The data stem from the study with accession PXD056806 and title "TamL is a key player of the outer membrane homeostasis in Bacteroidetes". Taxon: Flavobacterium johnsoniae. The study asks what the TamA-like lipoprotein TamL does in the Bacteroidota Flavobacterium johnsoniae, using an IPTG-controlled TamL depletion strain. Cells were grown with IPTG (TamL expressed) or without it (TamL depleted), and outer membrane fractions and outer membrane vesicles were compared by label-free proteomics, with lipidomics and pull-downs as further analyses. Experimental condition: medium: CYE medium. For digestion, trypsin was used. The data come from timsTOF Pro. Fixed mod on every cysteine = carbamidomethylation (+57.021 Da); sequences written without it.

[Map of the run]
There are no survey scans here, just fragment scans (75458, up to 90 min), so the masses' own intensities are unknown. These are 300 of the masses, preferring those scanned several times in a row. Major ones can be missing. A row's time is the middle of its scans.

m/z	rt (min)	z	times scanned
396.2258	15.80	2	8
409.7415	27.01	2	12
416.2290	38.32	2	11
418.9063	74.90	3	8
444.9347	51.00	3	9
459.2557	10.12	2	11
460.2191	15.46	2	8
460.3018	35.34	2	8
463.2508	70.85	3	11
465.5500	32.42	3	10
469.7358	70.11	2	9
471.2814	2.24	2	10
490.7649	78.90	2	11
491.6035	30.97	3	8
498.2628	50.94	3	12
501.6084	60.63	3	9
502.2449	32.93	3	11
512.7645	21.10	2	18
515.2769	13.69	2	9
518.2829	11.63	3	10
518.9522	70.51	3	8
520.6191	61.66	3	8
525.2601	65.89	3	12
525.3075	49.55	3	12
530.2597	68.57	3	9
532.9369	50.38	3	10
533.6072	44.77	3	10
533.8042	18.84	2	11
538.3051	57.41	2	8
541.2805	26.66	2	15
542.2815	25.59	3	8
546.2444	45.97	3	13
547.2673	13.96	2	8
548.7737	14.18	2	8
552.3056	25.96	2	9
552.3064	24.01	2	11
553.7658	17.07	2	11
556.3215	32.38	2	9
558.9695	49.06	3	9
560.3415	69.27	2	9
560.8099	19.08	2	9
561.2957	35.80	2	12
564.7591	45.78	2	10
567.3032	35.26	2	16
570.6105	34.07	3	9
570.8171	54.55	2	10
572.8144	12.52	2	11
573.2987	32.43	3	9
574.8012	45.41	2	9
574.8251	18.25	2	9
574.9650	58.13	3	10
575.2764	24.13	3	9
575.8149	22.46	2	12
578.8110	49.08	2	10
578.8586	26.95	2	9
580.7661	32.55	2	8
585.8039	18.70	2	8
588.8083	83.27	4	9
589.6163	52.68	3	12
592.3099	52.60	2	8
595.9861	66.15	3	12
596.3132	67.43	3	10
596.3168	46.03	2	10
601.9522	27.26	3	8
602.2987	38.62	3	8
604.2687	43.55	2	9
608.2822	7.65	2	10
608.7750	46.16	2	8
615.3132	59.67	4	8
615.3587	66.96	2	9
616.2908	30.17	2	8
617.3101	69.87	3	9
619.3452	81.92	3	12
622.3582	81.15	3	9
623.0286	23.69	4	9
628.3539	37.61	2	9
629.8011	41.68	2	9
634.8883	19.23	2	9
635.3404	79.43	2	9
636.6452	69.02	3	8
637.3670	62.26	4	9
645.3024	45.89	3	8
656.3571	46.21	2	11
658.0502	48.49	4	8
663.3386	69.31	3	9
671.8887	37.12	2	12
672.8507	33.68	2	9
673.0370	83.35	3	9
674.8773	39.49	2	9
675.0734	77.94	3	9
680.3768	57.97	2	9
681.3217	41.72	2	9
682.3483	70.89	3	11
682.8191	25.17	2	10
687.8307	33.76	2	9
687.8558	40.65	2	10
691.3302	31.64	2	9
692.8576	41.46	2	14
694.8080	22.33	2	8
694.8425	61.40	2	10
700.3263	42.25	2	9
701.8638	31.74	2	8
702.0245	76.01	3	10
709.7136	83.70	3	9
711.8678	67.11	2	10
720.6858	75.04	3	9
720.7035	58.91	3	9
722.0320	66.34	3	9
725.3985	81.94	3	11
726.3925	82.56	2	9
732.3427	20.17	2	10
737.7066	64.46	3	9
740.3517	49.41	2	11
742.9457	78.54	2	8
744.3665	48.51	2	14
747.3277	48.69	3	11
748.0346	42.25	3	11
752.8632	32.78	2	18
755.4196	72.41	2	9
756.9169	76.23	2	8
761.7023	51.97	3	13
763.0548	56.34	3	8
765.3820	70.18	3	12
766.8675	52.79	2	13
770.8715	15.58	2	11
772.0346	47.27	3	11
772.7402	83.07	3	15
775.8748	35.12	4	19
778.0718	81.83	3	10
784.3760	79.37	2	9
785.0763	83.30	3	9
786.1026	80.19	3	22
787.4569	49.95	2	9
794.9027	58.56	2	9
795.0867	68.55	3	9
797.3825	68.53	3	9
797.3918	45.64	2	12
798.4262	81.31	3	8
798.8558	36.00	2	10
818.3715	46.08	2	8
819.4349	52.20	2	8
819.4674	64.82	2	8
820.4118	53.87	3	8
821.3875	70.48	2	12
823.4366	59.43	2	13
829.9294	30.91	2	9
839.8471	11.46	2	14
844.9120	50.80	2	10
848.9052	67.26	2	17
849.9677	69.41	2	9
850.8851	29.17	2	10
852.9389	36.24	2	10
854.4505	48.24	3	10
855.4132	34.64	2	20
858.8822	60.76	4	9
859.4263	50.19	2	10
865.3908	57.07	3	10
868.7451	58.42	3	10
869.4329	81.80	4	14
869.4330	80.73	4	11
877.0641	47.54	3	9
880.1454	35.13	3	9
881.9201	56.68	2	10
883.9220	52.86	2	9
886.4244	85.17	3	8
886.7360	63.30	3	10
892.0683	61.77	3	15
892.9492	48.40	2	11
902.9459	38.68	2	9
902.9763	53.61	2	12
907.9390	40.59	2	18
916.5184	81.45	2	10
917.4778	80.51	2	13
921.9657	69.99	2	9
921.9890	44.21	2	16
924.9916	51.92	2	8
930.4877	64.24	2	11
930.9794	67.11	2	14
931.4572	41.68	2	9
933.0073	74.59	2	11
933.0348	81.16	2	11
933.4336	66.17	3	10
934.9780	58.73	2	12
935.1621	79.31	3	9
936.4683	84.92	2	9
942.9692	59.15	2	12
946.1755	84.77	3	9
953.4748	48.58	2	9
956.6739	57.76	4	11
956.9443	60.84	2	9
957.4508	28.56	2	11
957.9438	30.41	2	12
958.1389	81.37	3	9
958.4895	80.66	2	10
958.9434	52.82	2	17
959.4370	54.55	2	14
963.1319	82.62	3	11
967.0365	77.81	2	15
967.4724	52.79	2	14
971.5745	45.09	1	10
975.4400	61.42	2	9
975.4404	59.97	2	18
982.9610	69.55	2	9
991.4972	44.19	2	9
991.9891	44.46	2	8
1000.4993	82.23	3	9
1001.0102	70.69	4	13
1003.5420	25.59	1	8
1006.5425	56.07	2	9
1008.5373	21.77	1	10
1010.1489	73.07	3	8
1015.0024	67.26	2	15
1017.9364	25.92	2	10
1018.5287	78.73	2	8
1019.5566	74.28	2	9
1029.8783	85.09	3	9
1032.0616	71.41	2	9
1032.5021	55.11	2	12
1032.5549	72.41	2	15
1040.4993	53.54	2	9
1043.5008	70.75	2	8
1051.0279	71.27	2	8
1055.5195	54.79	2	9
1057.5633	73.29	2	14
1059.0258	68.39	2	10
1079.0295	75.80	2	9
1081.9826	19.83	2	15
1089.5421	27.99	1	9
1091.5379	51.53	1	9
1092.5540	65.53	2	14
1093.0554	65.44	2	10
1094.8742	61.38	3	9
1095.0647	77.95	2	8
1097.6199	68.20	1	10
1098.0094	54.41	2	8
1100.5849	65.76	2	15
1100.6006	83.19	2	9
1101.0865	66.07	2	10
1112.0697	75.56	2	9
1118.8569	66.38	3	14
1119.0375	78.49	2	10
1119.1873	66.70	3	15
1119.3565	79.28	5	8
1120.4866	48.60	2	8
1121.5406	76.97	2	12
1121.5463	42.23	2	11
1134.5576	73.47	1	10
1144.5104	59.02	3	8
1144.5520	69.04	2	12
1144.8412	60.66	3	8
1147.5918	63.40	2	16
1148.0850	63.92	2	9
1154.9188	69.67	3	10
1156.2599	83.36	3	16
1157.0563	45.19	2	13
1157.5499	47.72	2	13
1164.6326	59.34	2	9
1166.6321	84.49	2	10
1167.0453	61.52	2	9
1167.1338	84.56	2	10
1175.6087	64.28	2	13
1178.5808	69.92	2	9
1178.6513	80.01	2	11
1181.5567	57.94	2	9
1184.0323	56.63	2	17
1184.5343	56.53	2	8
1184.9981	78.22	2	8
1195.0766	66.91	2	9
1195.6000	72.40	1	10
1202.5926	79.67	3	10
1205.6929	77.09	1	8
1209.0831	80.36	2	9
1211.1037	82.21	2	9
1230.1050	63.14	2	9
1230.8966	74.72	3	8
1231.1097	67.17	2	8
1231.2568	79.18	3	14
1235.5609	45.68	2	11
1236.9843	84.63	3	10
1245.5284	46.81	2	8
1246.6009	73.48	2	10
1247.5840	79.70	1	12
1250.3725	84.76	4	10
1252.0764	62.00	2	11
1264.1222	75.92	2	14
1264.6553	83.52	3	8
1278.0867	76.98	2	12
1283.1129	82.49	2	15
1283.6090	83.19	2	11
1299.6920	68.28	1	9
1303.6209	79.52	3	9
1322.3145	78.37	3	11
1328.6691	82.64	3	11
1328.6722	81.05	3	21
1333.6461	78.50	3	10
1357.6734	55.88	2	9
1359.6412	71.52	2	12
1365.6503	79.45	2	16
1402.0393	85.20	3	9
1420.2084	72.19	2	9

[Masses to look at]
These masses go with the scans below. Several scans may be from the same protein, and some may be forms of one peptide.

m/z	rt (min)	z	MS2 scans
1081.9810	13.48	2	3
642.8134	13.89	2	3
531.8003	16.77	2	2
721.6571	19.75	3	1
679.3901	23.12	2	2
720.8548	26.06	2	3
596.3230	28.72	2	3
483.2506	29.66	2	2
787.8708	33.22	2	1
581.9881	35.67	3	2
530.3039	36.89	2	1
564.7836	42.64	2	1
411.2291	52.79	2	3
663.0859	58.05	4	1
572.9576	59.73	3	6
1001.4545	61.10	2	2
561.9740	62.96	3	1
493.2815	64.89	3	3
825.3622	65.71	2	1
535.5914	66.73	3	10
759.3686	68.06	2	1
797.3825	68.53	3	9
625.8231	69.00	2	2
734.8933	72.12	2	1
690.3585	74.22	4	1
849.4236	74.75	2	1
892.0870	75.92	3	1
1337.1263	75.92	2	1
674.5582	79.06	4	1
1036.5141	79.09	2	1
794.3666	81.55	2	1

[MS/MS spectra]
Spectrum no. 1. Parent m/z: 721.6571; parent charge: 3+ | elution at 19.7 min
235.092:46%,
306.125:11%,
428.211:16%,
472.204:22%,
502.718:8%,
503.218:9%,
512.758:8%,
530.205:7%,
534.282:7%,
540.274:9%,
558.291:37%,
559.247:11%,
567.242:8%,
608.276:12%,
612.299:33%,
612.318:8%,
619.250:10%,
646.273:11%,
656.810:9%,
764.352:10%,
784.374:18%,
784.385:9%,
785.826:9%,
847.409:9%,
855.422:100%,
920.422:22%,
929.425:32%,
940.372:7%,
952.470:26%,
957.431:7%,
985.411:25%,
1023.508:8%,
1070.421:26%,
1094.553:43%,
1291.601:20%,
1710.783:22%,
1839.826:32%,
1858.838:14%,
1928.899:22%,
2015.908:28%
Ranking: {"KAEGTAPEAPAAESESTTEASE": 0.90}
Source protein: Large ribosomal subunit protein bL17 (rplQ, A5FN14)
Peak labels: 235.09 y2, 306.13 y3, 428.21 b9 2+, 540.27 b6-H2O, 558.29 b6, 612.30 b13 2+, 619.25 y6-H2O, 784.39 b8, 855.42 b9, 920.42 b19-H2O 2+, 929.43 b19 2+, 940.37 y9, 952.47 b10, 1023.51 b11, 1094.55 b12, 1710.78 b18-H2O, 1839.83 b19-H2O, 1928.90 b20, 2015.91 b21

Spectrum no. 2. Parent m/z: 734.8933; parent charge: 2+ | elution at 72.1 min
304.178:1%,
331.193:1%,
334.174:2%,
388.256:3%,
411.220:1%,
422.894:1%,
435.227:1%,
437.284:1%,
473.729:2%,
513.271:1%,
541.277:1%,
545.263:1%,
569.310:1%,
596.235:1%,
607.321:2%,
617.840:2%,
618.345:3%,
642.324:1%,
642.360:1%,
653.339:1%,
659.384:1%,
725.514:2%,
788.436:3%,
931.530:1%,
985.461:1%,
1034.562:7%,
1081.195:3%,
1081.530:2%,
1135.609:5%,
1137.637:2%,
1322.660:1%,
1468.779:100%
Ranking: {"YAVTDLFRDVAAK": 0.99}
Source protein: Large ribosomal subunit protein bL17 (rplQ, A5FN14)
Peak labels: 334.17 b3, 388.26 y4, 435.23 b4, 541.28 b9 2+, 617.84 y11 2+, 642.36 y6-NH3, 659.38 y6, 788.44 y7-H2O, 1034.56 y9, 1081.53 b9, 1135.61 y10, 1322.66 b12, 1468.78 p

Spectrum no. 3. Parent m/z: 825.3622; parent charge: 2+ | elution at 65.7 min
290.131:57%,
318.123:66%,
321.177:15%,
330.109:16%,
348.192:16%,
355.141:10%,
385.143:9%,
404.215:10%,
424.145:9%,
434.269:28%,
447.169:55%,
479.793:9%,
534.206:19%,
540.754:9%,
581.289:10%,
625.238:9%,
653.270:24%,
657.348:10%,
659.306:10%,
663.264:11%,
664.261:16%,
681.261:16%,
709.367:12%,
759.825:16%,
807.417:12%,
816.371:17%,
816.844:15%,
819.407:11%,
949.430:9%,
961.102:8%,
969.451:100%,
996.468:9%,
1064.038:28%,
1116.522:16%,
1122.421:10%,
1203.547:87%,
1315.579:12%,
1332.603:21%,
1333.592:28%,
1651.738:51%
Ranking: {"MWESFGEDAYLSSK": 0.90}
Source protein: beta-glucosidase (Fjoh_1564, A5FJM2)
Peak labels: 290.13 a2, 318.12 b2, 321.18 y3, 348.19 AYL internal, 434.27 y4, 447.17 b3, 534.21 b4, 663.26 b5-H2O, 681.26 b5, 816.37 p-H2O 2+, 816.84 p-NH3 2+, 969.45 y9, 1116.52 y10, 1203.55 y11, 1315.58 y12-NH3, 1332.60 y12

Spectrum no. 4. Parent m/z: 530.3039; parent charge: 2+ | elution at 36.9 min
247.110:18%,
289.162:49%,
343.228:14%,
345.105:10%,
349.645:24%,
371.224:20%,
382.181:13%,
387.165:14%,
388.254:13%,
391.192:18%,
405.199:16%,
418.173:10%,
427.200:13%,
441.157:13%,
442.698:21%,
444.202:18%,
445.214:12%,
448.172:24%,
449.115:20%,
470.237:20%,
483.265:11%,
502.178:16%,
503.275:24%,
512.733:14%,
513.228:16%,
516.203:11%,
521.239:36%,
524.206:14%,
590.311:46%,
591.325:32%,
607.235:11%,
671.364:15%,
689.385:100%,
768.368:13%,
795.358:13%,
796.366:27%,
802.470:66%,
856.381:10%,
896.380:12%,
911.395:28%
Ranking: {"ASVIVSDQLK": 0.99}
Source protein: Ppx/GppA phosphatase family protein (SAMN05444388_10119, A0A1M5FMY7)
Peak labels: 371.22 b4, 388.25 y3, 503.28 y4, 590.31 y5, 671.36 y6-H2O, 689.39 y6, 802.47 y7

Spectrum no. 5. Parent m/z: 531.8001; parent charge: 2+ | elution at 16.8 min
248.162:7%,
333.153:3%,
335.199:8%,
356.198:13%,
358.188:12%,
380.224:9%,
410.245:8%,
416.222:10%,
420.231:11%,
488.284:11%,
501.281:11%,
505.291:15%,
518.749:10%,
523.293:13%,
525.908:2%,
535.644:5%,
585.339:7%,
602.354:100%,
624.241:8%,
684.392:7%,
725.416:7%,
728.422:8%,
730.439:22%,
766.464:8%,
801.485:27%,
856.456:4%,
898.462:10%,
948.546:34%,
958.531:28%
Ranking: {"NFAKPGISTK": 0.99}
Source protein: Methionine aminopeptidase (map, A0A1M7DSH5)
Peak labels: 248.16 y2, 333.15 b3, 356.20 b7-NH3 2+, 505.29 y5, 523.29 p-NH3 2+, 602.35 y6, 728.42 b7, 730.44 y7, 801.49 y8, 898.46 b9-H2O, 948.55 y9

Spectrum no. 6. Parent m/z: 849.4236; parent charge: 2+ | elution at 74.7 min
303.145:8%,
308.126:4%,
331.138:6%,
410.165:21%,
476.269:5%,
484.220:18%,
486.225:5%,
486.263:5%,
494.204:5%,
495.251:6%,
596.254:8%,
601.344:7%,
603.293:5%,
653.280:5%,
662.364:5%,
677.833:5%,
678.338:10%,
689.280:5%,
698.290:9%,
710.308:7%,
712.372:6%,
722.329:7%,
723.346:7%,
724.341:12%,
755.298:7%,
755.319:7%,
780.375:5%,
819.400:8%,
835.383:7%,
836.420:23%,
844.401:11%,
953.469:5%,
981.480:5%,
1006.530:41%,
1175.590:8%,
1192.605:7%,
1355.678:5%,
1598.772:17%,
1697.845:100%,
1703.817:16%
Ranking: {"VPFLDKEFMDVAMR": 0.90}
Source protein: asparagine synthase (glutamine-hydrolyzing) (SAMN05444388_10610, A0A1M5PQH6)
Peak labels: 476.27 y4, 603.29 b10-NH3 2+, 677.83 y11 2+, 722.33 y6, 1598.77 y13, 1697.85 p

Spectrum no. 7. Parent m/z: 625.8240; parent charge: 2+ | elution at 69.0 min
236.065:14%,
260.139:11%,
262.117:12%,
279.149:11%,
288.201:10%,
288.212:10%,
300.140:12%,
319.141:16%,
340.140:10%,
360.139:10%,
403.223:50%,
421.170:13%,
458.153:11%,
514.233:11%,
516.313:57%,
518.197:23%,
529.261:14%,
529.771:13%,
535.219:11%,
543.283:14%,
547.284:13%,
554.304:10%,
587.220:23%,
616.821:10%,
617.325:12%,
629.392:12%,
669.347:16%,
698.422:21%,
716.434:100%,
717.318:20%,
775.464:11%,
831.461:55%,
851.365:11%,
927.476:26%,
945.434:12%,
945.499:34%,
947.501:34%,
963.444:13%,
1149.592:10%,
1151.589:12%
Ranking: {"AGYQDSIANALK": 0.85, "anything else": 0.15}
Source protein: Phosphodiesterase I (Fjoh_1841, A5FIV0)
Peak labels: 516.31 y5, 518.20 b5-NH3, 535.22 b5, 616.82 p-H2O 2+, 617.33 p-H2O 2+ M+1, 629.39 y6, 698.42 y7-H2O, 716.43 y7, 717.32 b7-H2O, 831.46 y8

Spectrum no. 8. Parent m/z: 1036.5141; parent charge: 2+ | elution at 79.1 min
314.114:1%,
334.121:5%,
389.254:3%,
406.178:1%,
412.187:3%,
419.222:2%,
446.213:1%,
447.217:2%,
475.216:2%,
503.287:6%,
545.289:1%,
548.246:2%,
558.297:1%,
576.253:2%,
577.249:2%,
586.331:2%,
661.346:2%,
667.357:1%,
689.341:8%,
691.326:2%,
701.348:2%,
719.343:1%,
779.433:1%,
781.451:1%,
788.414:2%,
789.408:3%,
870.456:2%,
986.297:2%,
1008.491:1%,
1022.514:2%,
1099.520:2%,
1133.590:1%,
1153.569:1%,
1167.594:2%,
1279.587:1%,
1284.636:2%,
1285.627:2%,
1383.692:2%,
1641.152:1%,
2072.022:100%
Ranking: {"MAMIELVDFNELYNGGKK": 0.99}
Source protein: Large ribosomal subunit protein bL17 (rplQ, A5FN14)
Peak labels: 334.12 b3, 389.25 y4, 447.22 b4, 503.29 y5, 576.25 b5, 661.35 a6, 689.34 b6, 779.43 y7, 788.41 b7, 1022.51 y9, 1284.64 y11, 1383.69 y12, 2072.02 p

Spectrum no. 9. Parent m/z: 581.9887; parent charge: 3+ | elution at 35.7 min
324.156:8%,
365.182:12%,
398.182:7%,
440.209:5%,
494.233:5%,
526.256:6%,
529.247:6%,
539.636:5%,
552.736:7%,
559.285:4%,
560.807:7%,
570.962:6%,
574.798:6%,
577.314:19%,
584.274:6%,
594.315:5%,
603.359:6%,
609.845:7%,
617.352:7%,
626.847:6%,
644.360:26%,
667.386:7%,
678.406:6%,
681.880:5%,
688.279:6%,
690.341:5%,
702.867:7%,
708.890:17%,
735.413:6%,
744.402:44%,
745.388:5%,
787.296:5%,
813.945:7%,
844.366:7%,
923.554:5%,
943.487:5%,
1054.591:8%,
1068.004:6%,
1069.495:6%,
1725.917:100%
Ranking: {"QKAESLRPQVLEMSK": 0.90}
Source protein: asparagine synthase (glutamine-hydrolyzing) (SAMN05444388_10610, A0A1M5PQH6)
Peak labels: 365.18 y3, 440.21 b4-NH3, 494.23 y4, 526.26 b5-H2O, 560.81 b10-NH3 2+, 617.35 b11-NH3 2+, 644.36 y11 2+, 681.88 b12-NH3 2+, 708.89 y12 2+, 744.40 y13 2+

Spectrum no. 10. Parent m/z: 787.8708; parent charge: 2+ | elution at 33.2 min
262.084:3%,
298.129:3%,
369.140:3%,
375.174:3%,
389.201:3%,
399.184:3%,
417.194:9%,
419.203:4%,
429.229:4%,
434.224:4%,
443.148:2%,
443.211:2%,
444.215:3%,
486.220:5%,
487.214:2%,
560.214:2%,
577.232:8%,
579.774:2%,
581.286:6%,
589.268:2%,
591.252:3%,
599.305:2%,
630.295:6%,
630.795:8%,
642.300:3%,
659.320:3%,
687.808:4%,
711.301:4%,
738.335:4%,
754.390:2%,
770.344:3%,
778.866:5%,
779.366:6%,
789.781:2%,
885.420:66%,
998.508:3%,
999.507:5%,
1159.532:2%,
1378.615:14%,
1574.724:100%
Ranking: {"VTDTCIPEHEAFR": 0.99}
Source protein: Homospermidine synthase (Spermidine-specific) (SAMN05444388_11543, A0A1M5UYE9)
Peak labels: 389.20 a4, 399.18 b4-H2O, 417.19 b4, 443.21 y7 2+, 577.23 b5, 579.77 y9 2+, 630.30 y10 2+, 630.80 y10 2+ M+1, 642.30 y5-NH3, 659.32 y5, 687.81 y11 2+, 738.34 y12 2+, 770.34 y6-H2O, 778.87 p-H2O 2+, 779.37 p-NH3 2+, 885.42 y7, 998.51 y8, 1574.72 p

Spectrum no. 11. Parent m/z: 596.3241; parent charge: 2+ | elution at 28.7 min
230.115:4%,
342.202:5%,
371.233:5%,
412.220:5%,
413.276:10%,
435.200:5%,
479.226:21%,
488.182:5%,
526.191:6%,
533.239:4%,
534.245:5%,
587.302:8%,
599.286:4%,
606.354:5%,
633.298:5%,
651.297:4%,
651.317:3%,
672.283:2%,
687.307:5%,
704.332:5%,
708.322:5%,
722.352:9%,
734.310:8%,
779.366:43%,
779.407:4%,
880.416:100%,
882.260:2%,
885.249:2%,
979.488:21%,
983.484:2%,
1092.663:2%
Ranking: {"VLVTGATANSMK": 0.99}
Source protein: beta-glucosidase (Fjoh_1564, A5FJM2)
Peak labels: 230.12 TGA internal, 413.28 b4, 479.23 y4, 533.24 y5-NH3, 633.30 y6-H2O, 651.32 y6, 704.33 y7-H2O, 722.35 y7, 779.37 y8, 880.42 y9, 979.49 y10

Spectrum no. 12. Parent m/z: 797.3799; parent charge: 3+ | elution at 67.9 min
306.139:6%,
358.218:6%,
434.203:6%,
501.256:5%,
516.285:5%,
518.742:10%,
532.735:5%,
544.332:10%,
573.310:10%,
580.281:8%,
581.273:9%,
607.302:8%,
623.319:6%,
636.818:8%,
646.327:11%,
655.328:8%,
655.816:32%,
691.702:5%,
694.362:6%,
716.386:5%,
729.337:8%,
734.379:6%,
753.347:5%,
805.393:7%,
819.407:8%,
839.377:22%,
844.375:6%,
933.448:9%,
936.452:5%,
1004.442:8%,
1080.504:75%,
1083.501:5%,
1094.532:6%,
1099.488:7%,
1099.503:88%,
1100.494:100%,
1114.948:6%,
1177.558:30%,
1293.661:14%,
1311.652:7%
Ranking: no confident match
A peptide near this m/z would explain some peaks: GFTANKNEAFPIPYSEFNNTK [z=3] - 623.32 y5, 933.45 b9, 1080.50 b10, 1099.50 y9, 1177.56 b11

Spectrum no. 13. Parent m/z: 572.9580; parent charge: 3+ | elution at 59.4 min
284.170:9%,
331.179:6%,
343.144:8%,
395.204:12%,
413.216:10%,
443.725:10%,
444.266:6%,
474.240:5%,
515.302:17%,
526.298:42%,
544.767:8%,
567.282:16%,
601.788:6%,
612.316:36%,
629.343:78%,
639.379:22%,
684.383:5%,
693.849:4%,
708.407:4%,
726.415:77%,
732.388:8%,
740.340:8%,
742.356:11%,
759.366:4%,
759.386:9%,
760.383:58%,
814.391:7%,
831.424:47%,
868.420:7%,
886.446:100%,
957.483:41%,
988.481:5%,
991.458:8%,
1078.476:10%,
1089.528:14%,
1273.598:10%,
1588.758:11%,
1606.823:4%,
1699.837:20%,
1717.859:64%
Ranking: {"KAMLANMACSLIEHK": 0.99}
Source protein: Large ribosomal subunit protein bL17 (rplQ, A5FN14)
Peak labels: 284.17 y2, 331.18 b3, 395.20 y3-H2O, 413.22 y3, 443.73 y7 2+, 444.27 b4, 474.24 CSLI internal, 515.30 b5, 526.30 y4, 544.77 y9 2+, 567.28 p-NH3 3+, 601.79 y10 2+, 612.32 b6-NH3, 629.34 b6, 639.38 y5, 693.85 y12 2+, 708.41 y6-H2O, 726.42 y6, 732.39 a7, 759.37 y13 2+, 760.38 b7, 814.39 b8-NH3, 831.42 b8, 868.42 y7-H2O, 886.45 y7, 957.48 y8, 991.46 b9, 1078.48 b10, 1273.60 y11, 1588.76 y14

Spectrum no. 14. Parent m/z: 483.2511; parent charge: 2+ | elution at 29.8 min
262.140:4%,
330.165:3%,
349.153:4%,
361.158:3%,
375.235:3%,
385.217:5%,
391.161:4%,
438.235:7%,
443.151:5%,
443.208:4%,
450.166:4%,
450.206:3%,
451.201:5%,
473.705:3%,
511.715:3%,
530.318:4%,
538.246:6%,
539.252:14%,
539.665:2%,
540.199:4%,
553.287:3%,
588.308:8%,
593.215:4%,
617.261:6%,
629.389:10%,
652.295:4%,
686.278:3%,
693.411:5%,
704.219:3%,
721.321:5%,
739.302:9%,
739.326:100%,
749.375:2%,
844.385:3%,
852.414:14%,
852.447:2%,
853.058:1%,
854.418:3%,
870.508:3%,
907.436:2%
Ranking: {"LISNFEDK": 0.99}
Source protein: beta-glucosidase (Fjoh_1564, A5FJM2)
Peak labels: 262.14 y2, 349.15 SNF internal, 361.16 y6-H2O 2+, 391.16 NFE internal, 538.25 y4, 652.30 y5, 721.32 y6-H2O, 739.33 y6, 852.41 y7

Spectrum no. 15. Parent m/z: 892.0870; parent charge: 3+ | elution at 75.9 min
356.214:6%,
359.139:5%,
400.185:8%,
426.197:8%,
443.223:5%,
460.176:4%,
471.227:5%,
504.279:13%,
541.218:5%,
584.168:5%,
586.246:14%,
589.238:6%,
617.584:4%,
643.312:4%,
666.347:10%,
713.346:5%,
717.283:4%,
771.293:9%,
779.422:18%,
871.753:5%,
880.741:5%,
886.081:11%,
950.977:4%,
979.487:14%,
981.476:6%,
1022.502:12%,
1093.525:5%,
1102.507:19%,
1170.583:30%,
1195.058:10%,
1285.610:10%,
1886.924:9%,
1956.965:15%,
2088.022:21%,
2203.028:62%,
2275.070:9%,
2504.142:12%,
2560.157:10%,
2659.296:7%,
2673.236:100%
Ranking: {"LGDNADMAM(ox)IELVDFNELYN(deam)GGKK": 0.85, "anything else": 0.15}
Source protein: Large ribosomal subunit protein bL17 (rplQ, A5FN14)
Peak labels: 400.19 b4, 443.22 a5, 471.23 b5, 504.28 y5, 586.25 b6, 643.31 y11 2+, 717.28 b7, 771.29 b8-NH3, 886.08 p-H2O 3+, 979.49 y17 2+, 1093.53 y19-H2O 2+, 1170.58 y10, 1195.06 y21 2+, 1285.61 y11, 1886.92 y16, 2275.07 y20, 2504.14 y22

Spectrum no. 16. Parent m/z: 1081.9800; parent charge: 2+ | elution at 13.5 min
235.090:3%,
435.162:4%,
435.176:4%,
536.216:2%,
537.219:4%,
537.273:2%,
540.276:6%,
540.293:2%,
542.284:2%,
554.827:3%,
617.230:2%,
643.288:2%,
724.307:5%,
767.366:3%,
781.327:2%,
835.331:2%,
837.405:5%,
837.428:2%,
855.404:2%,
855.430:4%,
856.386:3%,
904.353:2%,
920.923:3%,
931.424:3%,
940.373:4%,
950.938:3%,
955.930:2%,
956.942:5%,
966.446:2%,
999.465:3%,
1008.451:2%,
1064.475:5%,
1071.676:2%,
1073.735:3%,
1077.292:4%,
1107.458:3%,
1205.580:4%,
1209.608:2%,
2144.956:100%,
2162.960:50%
Same neutral mass as scan 1, at another charge, but 6 min earlier. Shared peaks include that scan's b9, y2 and y9.
Ranking: {"KAEGTAPEAPAAESESTTEASE": 0.90}
Source protein: Large ribosomal subunit protein bL17 (rplQ, A5FN14)
Peak labels: 235.09 y2, 435.18 y4, 536.22 y5, 540.28 b6-H2O, 724.31 y7, 767.37 b8-NH3, 835.33 y8-H2O, 837.41 b9-H2O, 855.43 b9, 856.39 b18-NH3 2+, 920.92 b19-NH3 2+, 940.37 y9, 955.93 b20-H2O 2+, 999.47 b21-H2O 2+, 1008.45 b21 2+, 1205.58 b13-H2O, 2162.96 p

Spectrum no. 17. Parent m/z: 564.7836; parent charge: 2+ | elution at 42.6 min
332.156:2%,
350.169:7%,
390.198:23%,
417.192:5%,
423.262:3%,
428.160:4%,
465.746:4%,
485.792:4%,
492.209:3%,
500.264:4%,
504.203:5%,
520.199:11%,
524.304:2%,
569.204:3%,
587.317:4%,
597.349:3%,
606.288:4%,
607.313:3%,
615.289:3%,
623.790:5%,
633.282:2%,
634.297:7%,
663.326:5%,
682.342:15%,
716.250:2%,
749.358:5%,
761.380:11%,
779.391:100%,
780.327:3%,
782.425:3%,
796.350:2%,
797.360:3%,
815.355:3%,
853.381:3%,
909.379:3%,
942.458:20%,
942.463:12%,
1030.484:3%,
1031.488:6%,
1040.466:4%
Ranking: no confident match

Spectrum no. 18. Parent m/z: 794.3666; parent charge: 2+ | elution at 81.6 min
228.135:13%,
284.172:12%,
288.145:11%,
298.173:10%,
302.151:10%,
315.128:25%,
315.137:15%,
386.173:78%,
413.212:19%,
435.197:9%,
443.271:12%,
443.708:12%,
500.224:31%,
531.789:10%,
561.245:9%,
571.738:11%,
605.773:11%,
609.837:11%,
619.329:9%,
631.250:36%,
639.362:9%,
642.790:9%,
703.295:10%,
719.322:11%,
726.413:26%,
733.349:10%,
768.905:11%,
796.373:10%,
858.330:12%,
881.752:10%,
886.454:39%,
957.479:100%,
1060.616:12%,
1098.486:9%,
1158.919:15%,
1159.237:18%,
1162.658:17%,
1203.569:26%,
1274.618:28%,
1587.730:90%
Ranking: not identified

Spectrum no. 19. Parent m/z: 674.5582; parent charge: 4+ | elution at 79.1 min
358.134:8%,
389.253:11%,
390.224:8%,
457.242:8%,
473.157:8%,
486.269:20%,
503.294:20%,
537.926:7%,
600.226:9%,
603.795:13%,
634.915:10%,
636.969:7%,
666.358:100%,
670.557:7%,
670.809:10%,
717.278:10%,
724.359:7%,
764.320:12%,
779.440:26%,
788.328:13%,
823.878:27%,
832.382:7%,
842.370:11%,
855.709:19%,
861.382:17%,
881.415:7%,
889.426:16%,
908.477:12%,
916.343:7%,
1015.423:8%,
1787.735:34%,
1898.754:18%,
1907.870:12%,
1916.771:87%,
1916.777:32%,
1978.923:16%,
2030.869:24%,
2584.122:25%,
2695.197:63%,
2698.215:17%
Ranking: {"LGDNADMAMIELVDFNELYNGGKK plus a calcium ion in place of two protons (+37.947 Da), site not determined": 0.40, "anything else": 0.60}
Source protein: Large ribosomal subunit protein bL17 (rplQ, A5FN14), if the peptide is right
Peak labels: 358.13 GDNA internal, 389.25 y4, 390.22 y7 2+, 486.27 y5-NH3, 503.29 y5, 666.36 y6, 717.28 b7, 779.44 y7, 788.33 b8, 823.88 y14-NH3 2+, 832.38 y14 2+, 842.37 y22 3+, 861.38 y23 3+, 908.48 y8, 1015.42 b10-NH3, 1787.74 b16, 1898.75 b17-H2O, 1907.87 y16, 1916.77 b17, 1978.92 y17, 2695.20 p

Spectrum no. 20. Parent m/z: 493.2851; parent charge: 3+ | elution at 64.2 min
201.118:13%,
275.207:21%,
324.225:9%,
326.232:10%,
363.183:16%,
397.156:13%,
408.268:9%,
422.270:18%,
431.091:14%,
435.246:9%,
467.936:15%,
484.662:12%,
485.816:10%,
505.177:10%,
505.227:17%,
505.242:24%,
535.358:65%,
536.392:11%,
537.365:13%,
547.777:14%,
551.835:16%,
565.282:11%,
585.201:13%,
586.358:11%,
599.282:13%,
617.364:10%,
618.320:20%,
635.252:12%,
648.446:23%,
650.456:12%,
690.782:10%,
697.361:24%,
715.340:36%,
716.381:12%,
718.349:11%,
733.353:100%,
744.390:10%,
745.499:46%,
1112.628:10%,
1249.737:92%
Ranking: {"DLFDKNPLLFKK": 0.99}
Source protein: Ppx/GppA phosphatase family protein (SAMN05444388_10119, A0A1M5FMY7)
Peak labels: 275.21 y2, 422.27 y3, 485.82 y8-NH3 2+, 505.24 FDKN internal, 535.36 y4, 551.84 y9 2+, 648.45 y5, 715.34 b6-H2O, 733.35 b6, 745.50 y6, 1249.74 y10

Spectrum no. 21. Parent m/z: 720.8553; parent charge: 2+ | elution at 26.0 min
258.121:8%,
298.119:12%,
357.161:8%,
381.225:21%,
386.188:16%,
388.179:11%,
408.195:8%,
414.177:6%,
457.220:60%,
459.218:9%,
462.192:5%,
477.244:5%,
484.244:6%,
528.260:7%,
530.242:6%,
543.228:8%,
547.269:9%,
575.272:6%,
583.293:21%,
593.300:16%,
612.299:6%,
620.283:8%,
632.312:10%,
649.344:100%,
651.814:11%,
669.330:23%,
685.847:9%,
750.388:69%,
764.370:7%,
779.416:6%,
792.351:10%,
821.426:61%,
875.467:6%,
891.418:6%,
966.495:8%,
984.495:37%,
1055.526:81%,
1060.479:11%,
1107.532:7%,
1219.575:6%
Ranking: {"AWQAYATPGNPHK": 0.99}
Source protein: Hypothetical lipoprotein (Fjoh_0974, A5FLB6)
Peak labels: 258.12 b2, 381.23 y3, 386.19 b3, 457.22 b4, 484.24 y9-NH3 2+, 528.26 y10 2+, 583.29 y11-H2O 2+, 620.28 b5, 632.31 y6-NH3, 649.34 y6, 750.39 y7, 821.43 y8, 966.50 y9-H2O, 984.50 y9, 1055.53 y10, 1060.48 b10

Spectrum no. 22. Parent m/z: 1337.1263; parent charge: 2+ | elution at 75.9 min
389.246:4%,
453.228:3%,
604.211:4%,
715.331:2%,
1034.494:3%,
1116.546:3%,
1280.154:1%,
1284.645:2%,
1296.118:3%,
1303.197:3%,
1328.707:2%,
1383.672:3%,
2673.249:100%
Ranking: {"LGDNADMAM(ox)IELVDFNELYNGGKK": 0.30, "LGDNADM(ox)AMIELVDFNELYNGGKK": 0.30, "anything else": 0.40}
The peaks do not settle the modification site.
Source protein: Large ribosomal subunit protein bL17 (rplQ, A5FN14), if the peptide is right
Peak labels (first sequence): 389.25 y4, 1284.65 y11, 1383.67 y12, 2673.25 p

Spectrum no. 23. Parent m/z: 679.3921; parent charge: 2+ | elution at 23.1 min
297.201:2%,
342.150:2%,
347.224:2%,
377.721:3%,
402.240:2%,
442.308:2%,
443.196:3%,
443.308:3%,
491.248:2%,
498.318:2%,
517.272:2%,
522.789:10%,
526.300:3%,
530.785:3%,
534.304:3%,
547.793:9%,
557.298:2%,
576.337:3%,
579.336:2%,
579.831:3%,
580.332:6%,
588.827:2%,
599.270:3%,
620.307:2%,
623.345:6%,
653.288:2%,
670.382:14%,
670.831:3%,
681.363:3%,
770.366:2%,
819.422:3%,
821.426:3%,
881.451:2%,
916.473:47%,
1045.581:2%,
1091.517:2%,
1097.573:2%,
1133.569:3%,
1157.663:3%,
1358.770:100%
Ranking: {"ISLKPNETQTVK": 0.99}
Source protein: beta-glucosidase (Fjoh_1564, A5FJM2)
Peak labels: 347.22 y3, 442.31 b4, 522.79 y9 2+, 547.79 b10-H2O 2+, 576.34 y5, 579.34 y10 2+, 670.38 p-H2O 2+, 819.42 y7, 916.47 y8, 1157.66 y10

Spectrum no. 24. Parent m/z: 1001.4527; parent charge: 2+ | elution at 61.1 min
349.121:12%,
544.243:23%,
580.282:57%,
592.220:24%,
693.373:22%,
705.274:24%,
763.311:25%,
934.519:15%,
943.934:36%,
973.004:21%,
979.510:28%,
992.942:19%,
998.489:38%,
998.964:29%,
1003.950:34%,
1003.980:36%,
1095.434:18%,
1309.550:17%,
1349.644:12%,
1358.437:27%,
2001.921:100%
Ranking: {"LTCDYQGDDLQIGFNSR": 0.90}
Source protein: Beta sliding clamp (dnaN, Q93LM9)
Peak labels: 580.28 y5, 693.37 y6, 763.31 b6-H2O, 934.52 y8, 992.94 p-NH3 2+, 1309.55 b11, 1349.64 y12, 2001.92 p

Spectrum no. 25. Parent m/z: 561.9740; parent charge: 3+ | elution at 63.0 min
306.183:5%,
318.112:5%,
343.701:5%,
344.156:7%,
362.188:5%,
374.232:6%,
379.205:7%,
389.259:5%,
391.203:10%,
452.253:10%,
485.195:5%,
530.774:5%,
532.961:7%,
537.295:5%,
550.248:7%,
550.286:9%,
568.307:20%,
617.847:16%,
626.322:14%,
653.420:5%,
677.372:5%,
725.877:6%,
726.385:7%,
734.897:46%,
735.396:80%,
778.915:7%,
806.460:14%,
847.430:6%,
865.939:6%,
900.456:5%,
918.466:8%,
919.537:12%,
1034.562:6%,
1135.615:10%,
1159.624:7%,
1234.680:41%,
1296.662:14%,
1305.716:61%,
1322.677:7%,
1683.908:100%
Compared with scan 2, this peptide measures about 215.13 Da heavier. The peaks in common include that scan's y9, y10 and y11 2+. Moved by the same mass: that scan's b9 to 1296.66 (b11 here).
Ranking: {"SKYAVTDLFRDVAAK": 0.99}
Source protein: Large ribosomal subunit protein bL17 (rplQ, A5FN14)
Peak labels: 379.21 b3, 532.96 y14 3+, 568.31 y10 2+, 617.85 y11 2+, 726.39 y13-NH3 2+, 734.90 y13 2+, 735.40 y13 2+ M+1, 806.46 y7, 919.54 y8, 1034.56 y9, 1135.62 y10, 1234.68 y11, 1296.66 b11, 1305.72 y12, 1683.91 p

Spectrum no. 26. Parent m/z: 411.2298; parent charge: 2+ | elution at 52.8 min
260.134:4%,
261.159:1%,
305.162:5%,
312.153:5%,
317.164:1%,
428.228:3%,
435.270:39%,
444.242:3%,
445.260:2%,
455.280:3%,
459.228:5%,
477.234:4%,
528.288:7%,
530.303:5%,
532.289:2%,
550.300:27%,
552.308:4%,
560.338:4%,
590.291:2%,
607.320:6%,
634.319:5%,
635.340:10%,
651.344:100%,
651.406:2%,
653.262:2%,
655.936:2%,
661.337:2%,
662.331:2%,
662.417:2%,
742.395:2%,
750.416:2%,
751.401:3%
Ranking: {"AVTDLFR": 0.99}
Source protein: Large ribosomal subunit protein bL17 (rplQ, A5FN14)
Peak labels: 261.16 LF internal, 305.16 y2-NH3, 435.27 y3, 477.23 TDLF internal, 532.29 y4-H2O, 550.30 y4, 634.32 y5-NH3, 651.34 y5, 750.42 y6

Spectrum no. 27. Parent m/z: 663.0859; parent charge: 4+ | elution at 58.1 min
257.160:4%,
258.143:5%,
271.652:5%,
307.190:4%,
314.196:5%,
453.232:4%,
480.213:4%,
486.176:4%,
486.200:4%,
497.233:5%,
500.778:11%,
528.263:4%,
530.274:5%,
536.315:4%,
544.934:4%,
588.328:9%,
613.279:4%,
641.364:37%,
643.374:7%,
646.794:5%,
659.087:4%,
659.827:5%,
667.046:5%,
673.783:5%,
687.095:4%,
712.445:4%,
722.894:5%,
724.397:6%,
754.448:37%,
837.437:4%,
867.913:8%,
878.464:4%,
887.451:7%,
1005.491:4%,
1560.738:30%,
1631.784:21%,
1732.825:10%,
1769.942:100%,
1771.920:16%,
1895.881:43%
Ranking: {"LGKENVLYTAGADLEKEDDAEIQK": 0.90}
Source protein: beta-glucosidase (Fjoh_1564, A5FJM2)
Peak labels: 257.16 y2-H2O, 258.14 y2-NH3, 271.65 b5 2+, 500.78 b9-H2O 2+, 588.33 y5, 641.36 b6, 754.45 b7, 1560.74 y14, 1631.78 y15, 1732.83 y16, 1895.88 y17

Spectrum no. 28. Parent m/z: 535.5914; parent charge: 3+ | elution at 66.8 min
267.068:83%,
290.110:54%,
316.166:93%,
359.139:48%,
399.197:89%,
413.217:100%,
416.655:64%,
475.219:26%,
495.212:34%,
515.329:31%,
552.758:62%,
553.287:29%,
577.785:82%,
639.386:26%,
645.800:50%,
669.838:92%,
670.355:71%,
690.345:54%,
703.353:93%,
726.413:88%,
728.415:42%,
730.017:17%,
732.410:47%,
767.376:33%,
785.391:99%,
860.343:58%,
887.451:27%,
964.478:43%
Against scan 13, the neutral mass is about 112.10 Da lighter. Shared peaks include scan 13's y3, y5 and y6.
Ranking: {"AMLANM(ox)ACSLIEHK": 0.85, "anything else": 0.15}
Source protein: Large ribosomal subunit protein bL17 (rplQ, A5FN14)
Peak labels: 316.17 b3, 413.22 y3, 552.76 y9 2+, 639.39 y5, 726.41 y6, 767.38 y13 2+

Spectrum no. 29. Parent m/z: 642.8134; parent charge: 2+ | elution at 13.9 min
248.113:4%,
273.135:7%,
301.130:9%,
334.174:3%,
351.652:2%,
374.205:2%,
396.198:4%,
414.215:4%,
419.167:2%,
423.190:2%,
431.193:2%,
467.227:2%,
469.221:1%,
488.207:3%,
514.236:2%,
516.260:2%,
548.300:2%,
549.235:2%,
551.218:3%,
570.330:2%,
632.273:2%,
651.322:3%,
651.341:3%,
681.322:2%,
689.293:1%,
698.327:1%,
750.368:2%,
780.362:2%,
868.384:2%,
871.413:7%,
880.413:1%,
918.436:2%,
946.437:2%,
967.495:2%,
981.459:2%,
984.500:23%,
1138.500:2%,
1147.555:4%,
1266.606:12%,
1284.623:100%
Ranking: {"HYIGYGSTTTGK": 0.90}
Source protein: beta-glucosidase (Fjoh_1564, A5FJM2)
Peak labels: 273.14 a2, 301.13 b2, 334.17 YIG internal, 396.20 b3-H2O, 414.22 b3, 431.19 b8-H2O 2+, 651.32 y7, 871.41 y9, 984.50 y10, 1138.50 b11, 1147.56 y11, 1284.62 p

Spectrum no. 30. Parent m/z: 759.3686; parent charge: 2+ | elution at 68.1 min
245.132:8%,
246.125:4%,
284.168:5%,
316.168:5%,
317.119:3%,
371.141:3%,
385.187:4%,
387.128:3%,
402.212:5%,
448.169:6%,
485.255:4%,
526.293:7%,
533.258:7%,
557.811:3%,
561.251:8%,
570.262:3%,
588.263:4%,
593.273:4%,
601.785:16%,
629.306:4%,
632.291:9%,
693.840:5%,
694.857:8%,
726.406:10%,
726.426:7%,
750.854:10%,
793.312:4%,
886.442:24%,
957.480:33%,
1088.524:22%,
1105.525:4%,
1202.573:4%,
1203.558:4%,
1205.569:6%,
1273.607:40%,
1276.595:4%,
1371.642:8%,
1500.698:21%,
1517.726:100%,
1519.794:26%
Against scan 13, this peptide measures about 199.13 Da lighter. Recurring here: scan 13's y2, y4, y6, y7, y8, y10 2+, y11 and y12 2+. Moved by the same mass: scan 13's b4 to 245.13 (b2 here), b5 to 316.17 (b3 here), b7 to 561.25 (b5 here), b8 to 632.29 (b6 here).
Ranking: {"MLANMACSLIEHK": 0.99}
Source protein: Large ribosomal subunit protein bL17 (rplQ, A5FN14)
Peak labels: 245.13 b2, 284.17 y2, 316.17 b3, 526.29 y4, 533.26 a5, 561.25 b5, 593.27 y10-NH3 2+, 601.79 y10 2+, 632.29 b6, 693.84 y12 2+, 726.41 y6, 750.85 p-NH3 2+, 886.44 y7, 957.48 y8, 1088.52 y9, 1105.53 b10, 1202.57 y10, 1273.61 y11, 1371.64 b12, 1517.73 p

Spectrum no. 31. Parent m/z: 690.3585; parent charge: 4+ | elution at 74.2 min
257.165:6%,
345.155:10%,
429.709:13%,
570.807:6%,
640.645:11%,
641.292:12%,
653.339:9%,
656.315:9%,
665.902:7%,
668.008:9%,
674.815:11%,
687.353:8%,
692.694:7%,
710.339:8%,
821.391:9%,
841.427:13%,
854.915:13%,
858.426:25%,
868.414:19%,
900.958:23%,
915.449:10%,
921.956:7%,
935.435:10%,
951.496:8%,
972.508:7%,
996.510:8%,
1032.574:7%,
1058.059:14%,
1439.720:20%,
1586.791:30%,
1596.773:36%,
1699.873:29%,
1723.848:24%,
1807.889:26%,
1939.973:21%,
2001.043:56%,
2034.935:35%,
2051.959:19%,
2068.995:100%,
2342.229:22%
Ranking: {"VGQMTQITVTIFEDAKKPGYFDAAK": 0.90}
Source protein: beta-glucosidase (Fjoh_1564, A5FJM2)
Peak labels: 257.17 a3, 841.43 b8-H2O, 868.41 y8, 900.96 y16 2+, 996.51 y9, 1439.72 y13, 1586.79 y14, 1699.87 y15, 2001.04 y18

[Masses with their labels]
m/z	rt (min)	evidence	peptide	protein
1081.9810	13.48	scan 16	KAEGTAPEAPAAESESTTEASE	rplQ
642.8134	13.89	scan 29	HYIGYGSTTTGK	beta-glucosidase (A5FJM2)
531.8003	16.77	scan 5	NFAKPGISTK	map
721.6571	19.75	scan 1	KAEGTAPEAPAAESESTTEASE	rplQ
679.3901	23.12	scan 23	ISLKPNETQTVK	beta-glucosidase (A5FJM2)
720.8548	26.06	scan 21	AWQAYATPGNPHK	Hypothetical lipoprotein (A5FLB6)
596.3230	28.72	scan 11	VLVTGATANSMK	beta-glucosidase (A5FJM2)
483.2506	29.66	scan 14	LISNFEDK	beta-glucosidase (A5FJM2)
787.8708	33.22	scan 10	VTDTCIPEHEAFR	Homospermidine synthase (Spermidine-specific) (A0A1M5UYE9)
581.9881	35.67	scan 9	QKAESLRPQVLEMSK	asparagine synthase (glutamine-hydrolyzing) (A0A1M5PQH6)
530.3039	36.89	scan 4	ASVIVSDQLK	Ppx/GppA phosphatase family protein (A0A1M5FMY7)
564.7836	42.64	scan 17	no label	-
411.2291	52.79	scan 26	AVTDLFR	rplQ
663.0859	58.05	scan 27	LGKENVLYTAGADLEKEDDAEIQK	beta-glucosidase (A5FJM2)
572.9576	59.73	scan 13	KAMLANMACSLIEHK	rplQ
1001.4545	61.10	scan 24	LTCDYQGDDLQIGFNSR	dnaN
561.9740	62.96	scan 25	SKYAVTDLFRDVAAK	rplQ
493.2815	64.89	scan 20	DLFDKNPLLFKK	Ppx/GppA phosphatase family protein (A0A1M5FMY7)
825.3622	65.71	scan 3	MWESFGEDAYLSSK	beta-glucosidase (A5FJM2)
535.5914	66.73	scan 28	AMLANM(ox)ACSLIEHK	rplQ
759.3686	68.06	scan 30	MLANMACSLIEHK	rplQ
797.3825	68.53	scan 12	no label	-
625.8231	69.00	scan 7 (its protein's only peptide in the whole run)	AGYQDSIANALK	Phosphodiesterase I (A5FIV0) (rests on one peptide)
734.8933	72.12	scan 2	YAVTDLFRDVAAK	rplQ
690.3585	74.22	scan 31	VGQMTQITVTIFEDAKKPGYFDAAK	beta-glucosidase (A5FJM2)
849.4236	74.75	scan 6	VPFLDKEFMDVAMR	asparagine synthase (glutamine-hydrolyzing) (A0A1M5PQH6)
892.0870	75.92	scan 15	LGDNADMAM(ox)IELVDFNELYN(deam)GGKK	rplQ
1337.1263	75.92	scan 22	LGDNADMAM(ox)IELVDFNELYNGGKK (only a guess)	rplQ, if the peptide is right
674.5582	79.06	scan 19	LGDNADMAMIELVDFNELYNGGKK + a calcium ion in place of two protons (+37.947 Da) (site open) (only a guess)	rplQ, if the peptide is right
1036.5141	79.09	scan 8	MAMIELVDFNELYNGGKK	rplQ
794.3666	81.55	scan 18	no label	-

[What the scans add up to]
- Scans 1, 2, 8, 13, 15, 16, 25, 26, 28 and 30: 9 peptides of Large ribosomal subunit protein bL17 (rplQ, A5FN14). These scans cover residues 18-32, 72-86, 104-127 and 142-163 of its 163 residues. Scans 19 and 22 may belong here too.
- Scans 3, 11, 14, 23, 27, 29 and 31: 7 peptides of beta-glucosidase (Fjoh_1564, A5FJM2). These scans cover residues 46-70, 186-199, 226-237, 427-438, 471-494, 555-562 and 706-717 of its 755 residues.
- Scans 4 and 20: 2 peptides of Ppx/GppA phosphatase family protein (SAMN05444388_10119, A0A1M5FMY7). These scans cover residues 85-94 and 235-246 of its 364 residues.
- Scans 6 and 9: 2 peptides of asparagine synthase (glutamine-hydrolyzing) (SAMN05444388_10610, A0A1M5PQH6). These scans cover residues 12-26 and 402-415 of its 558 residues.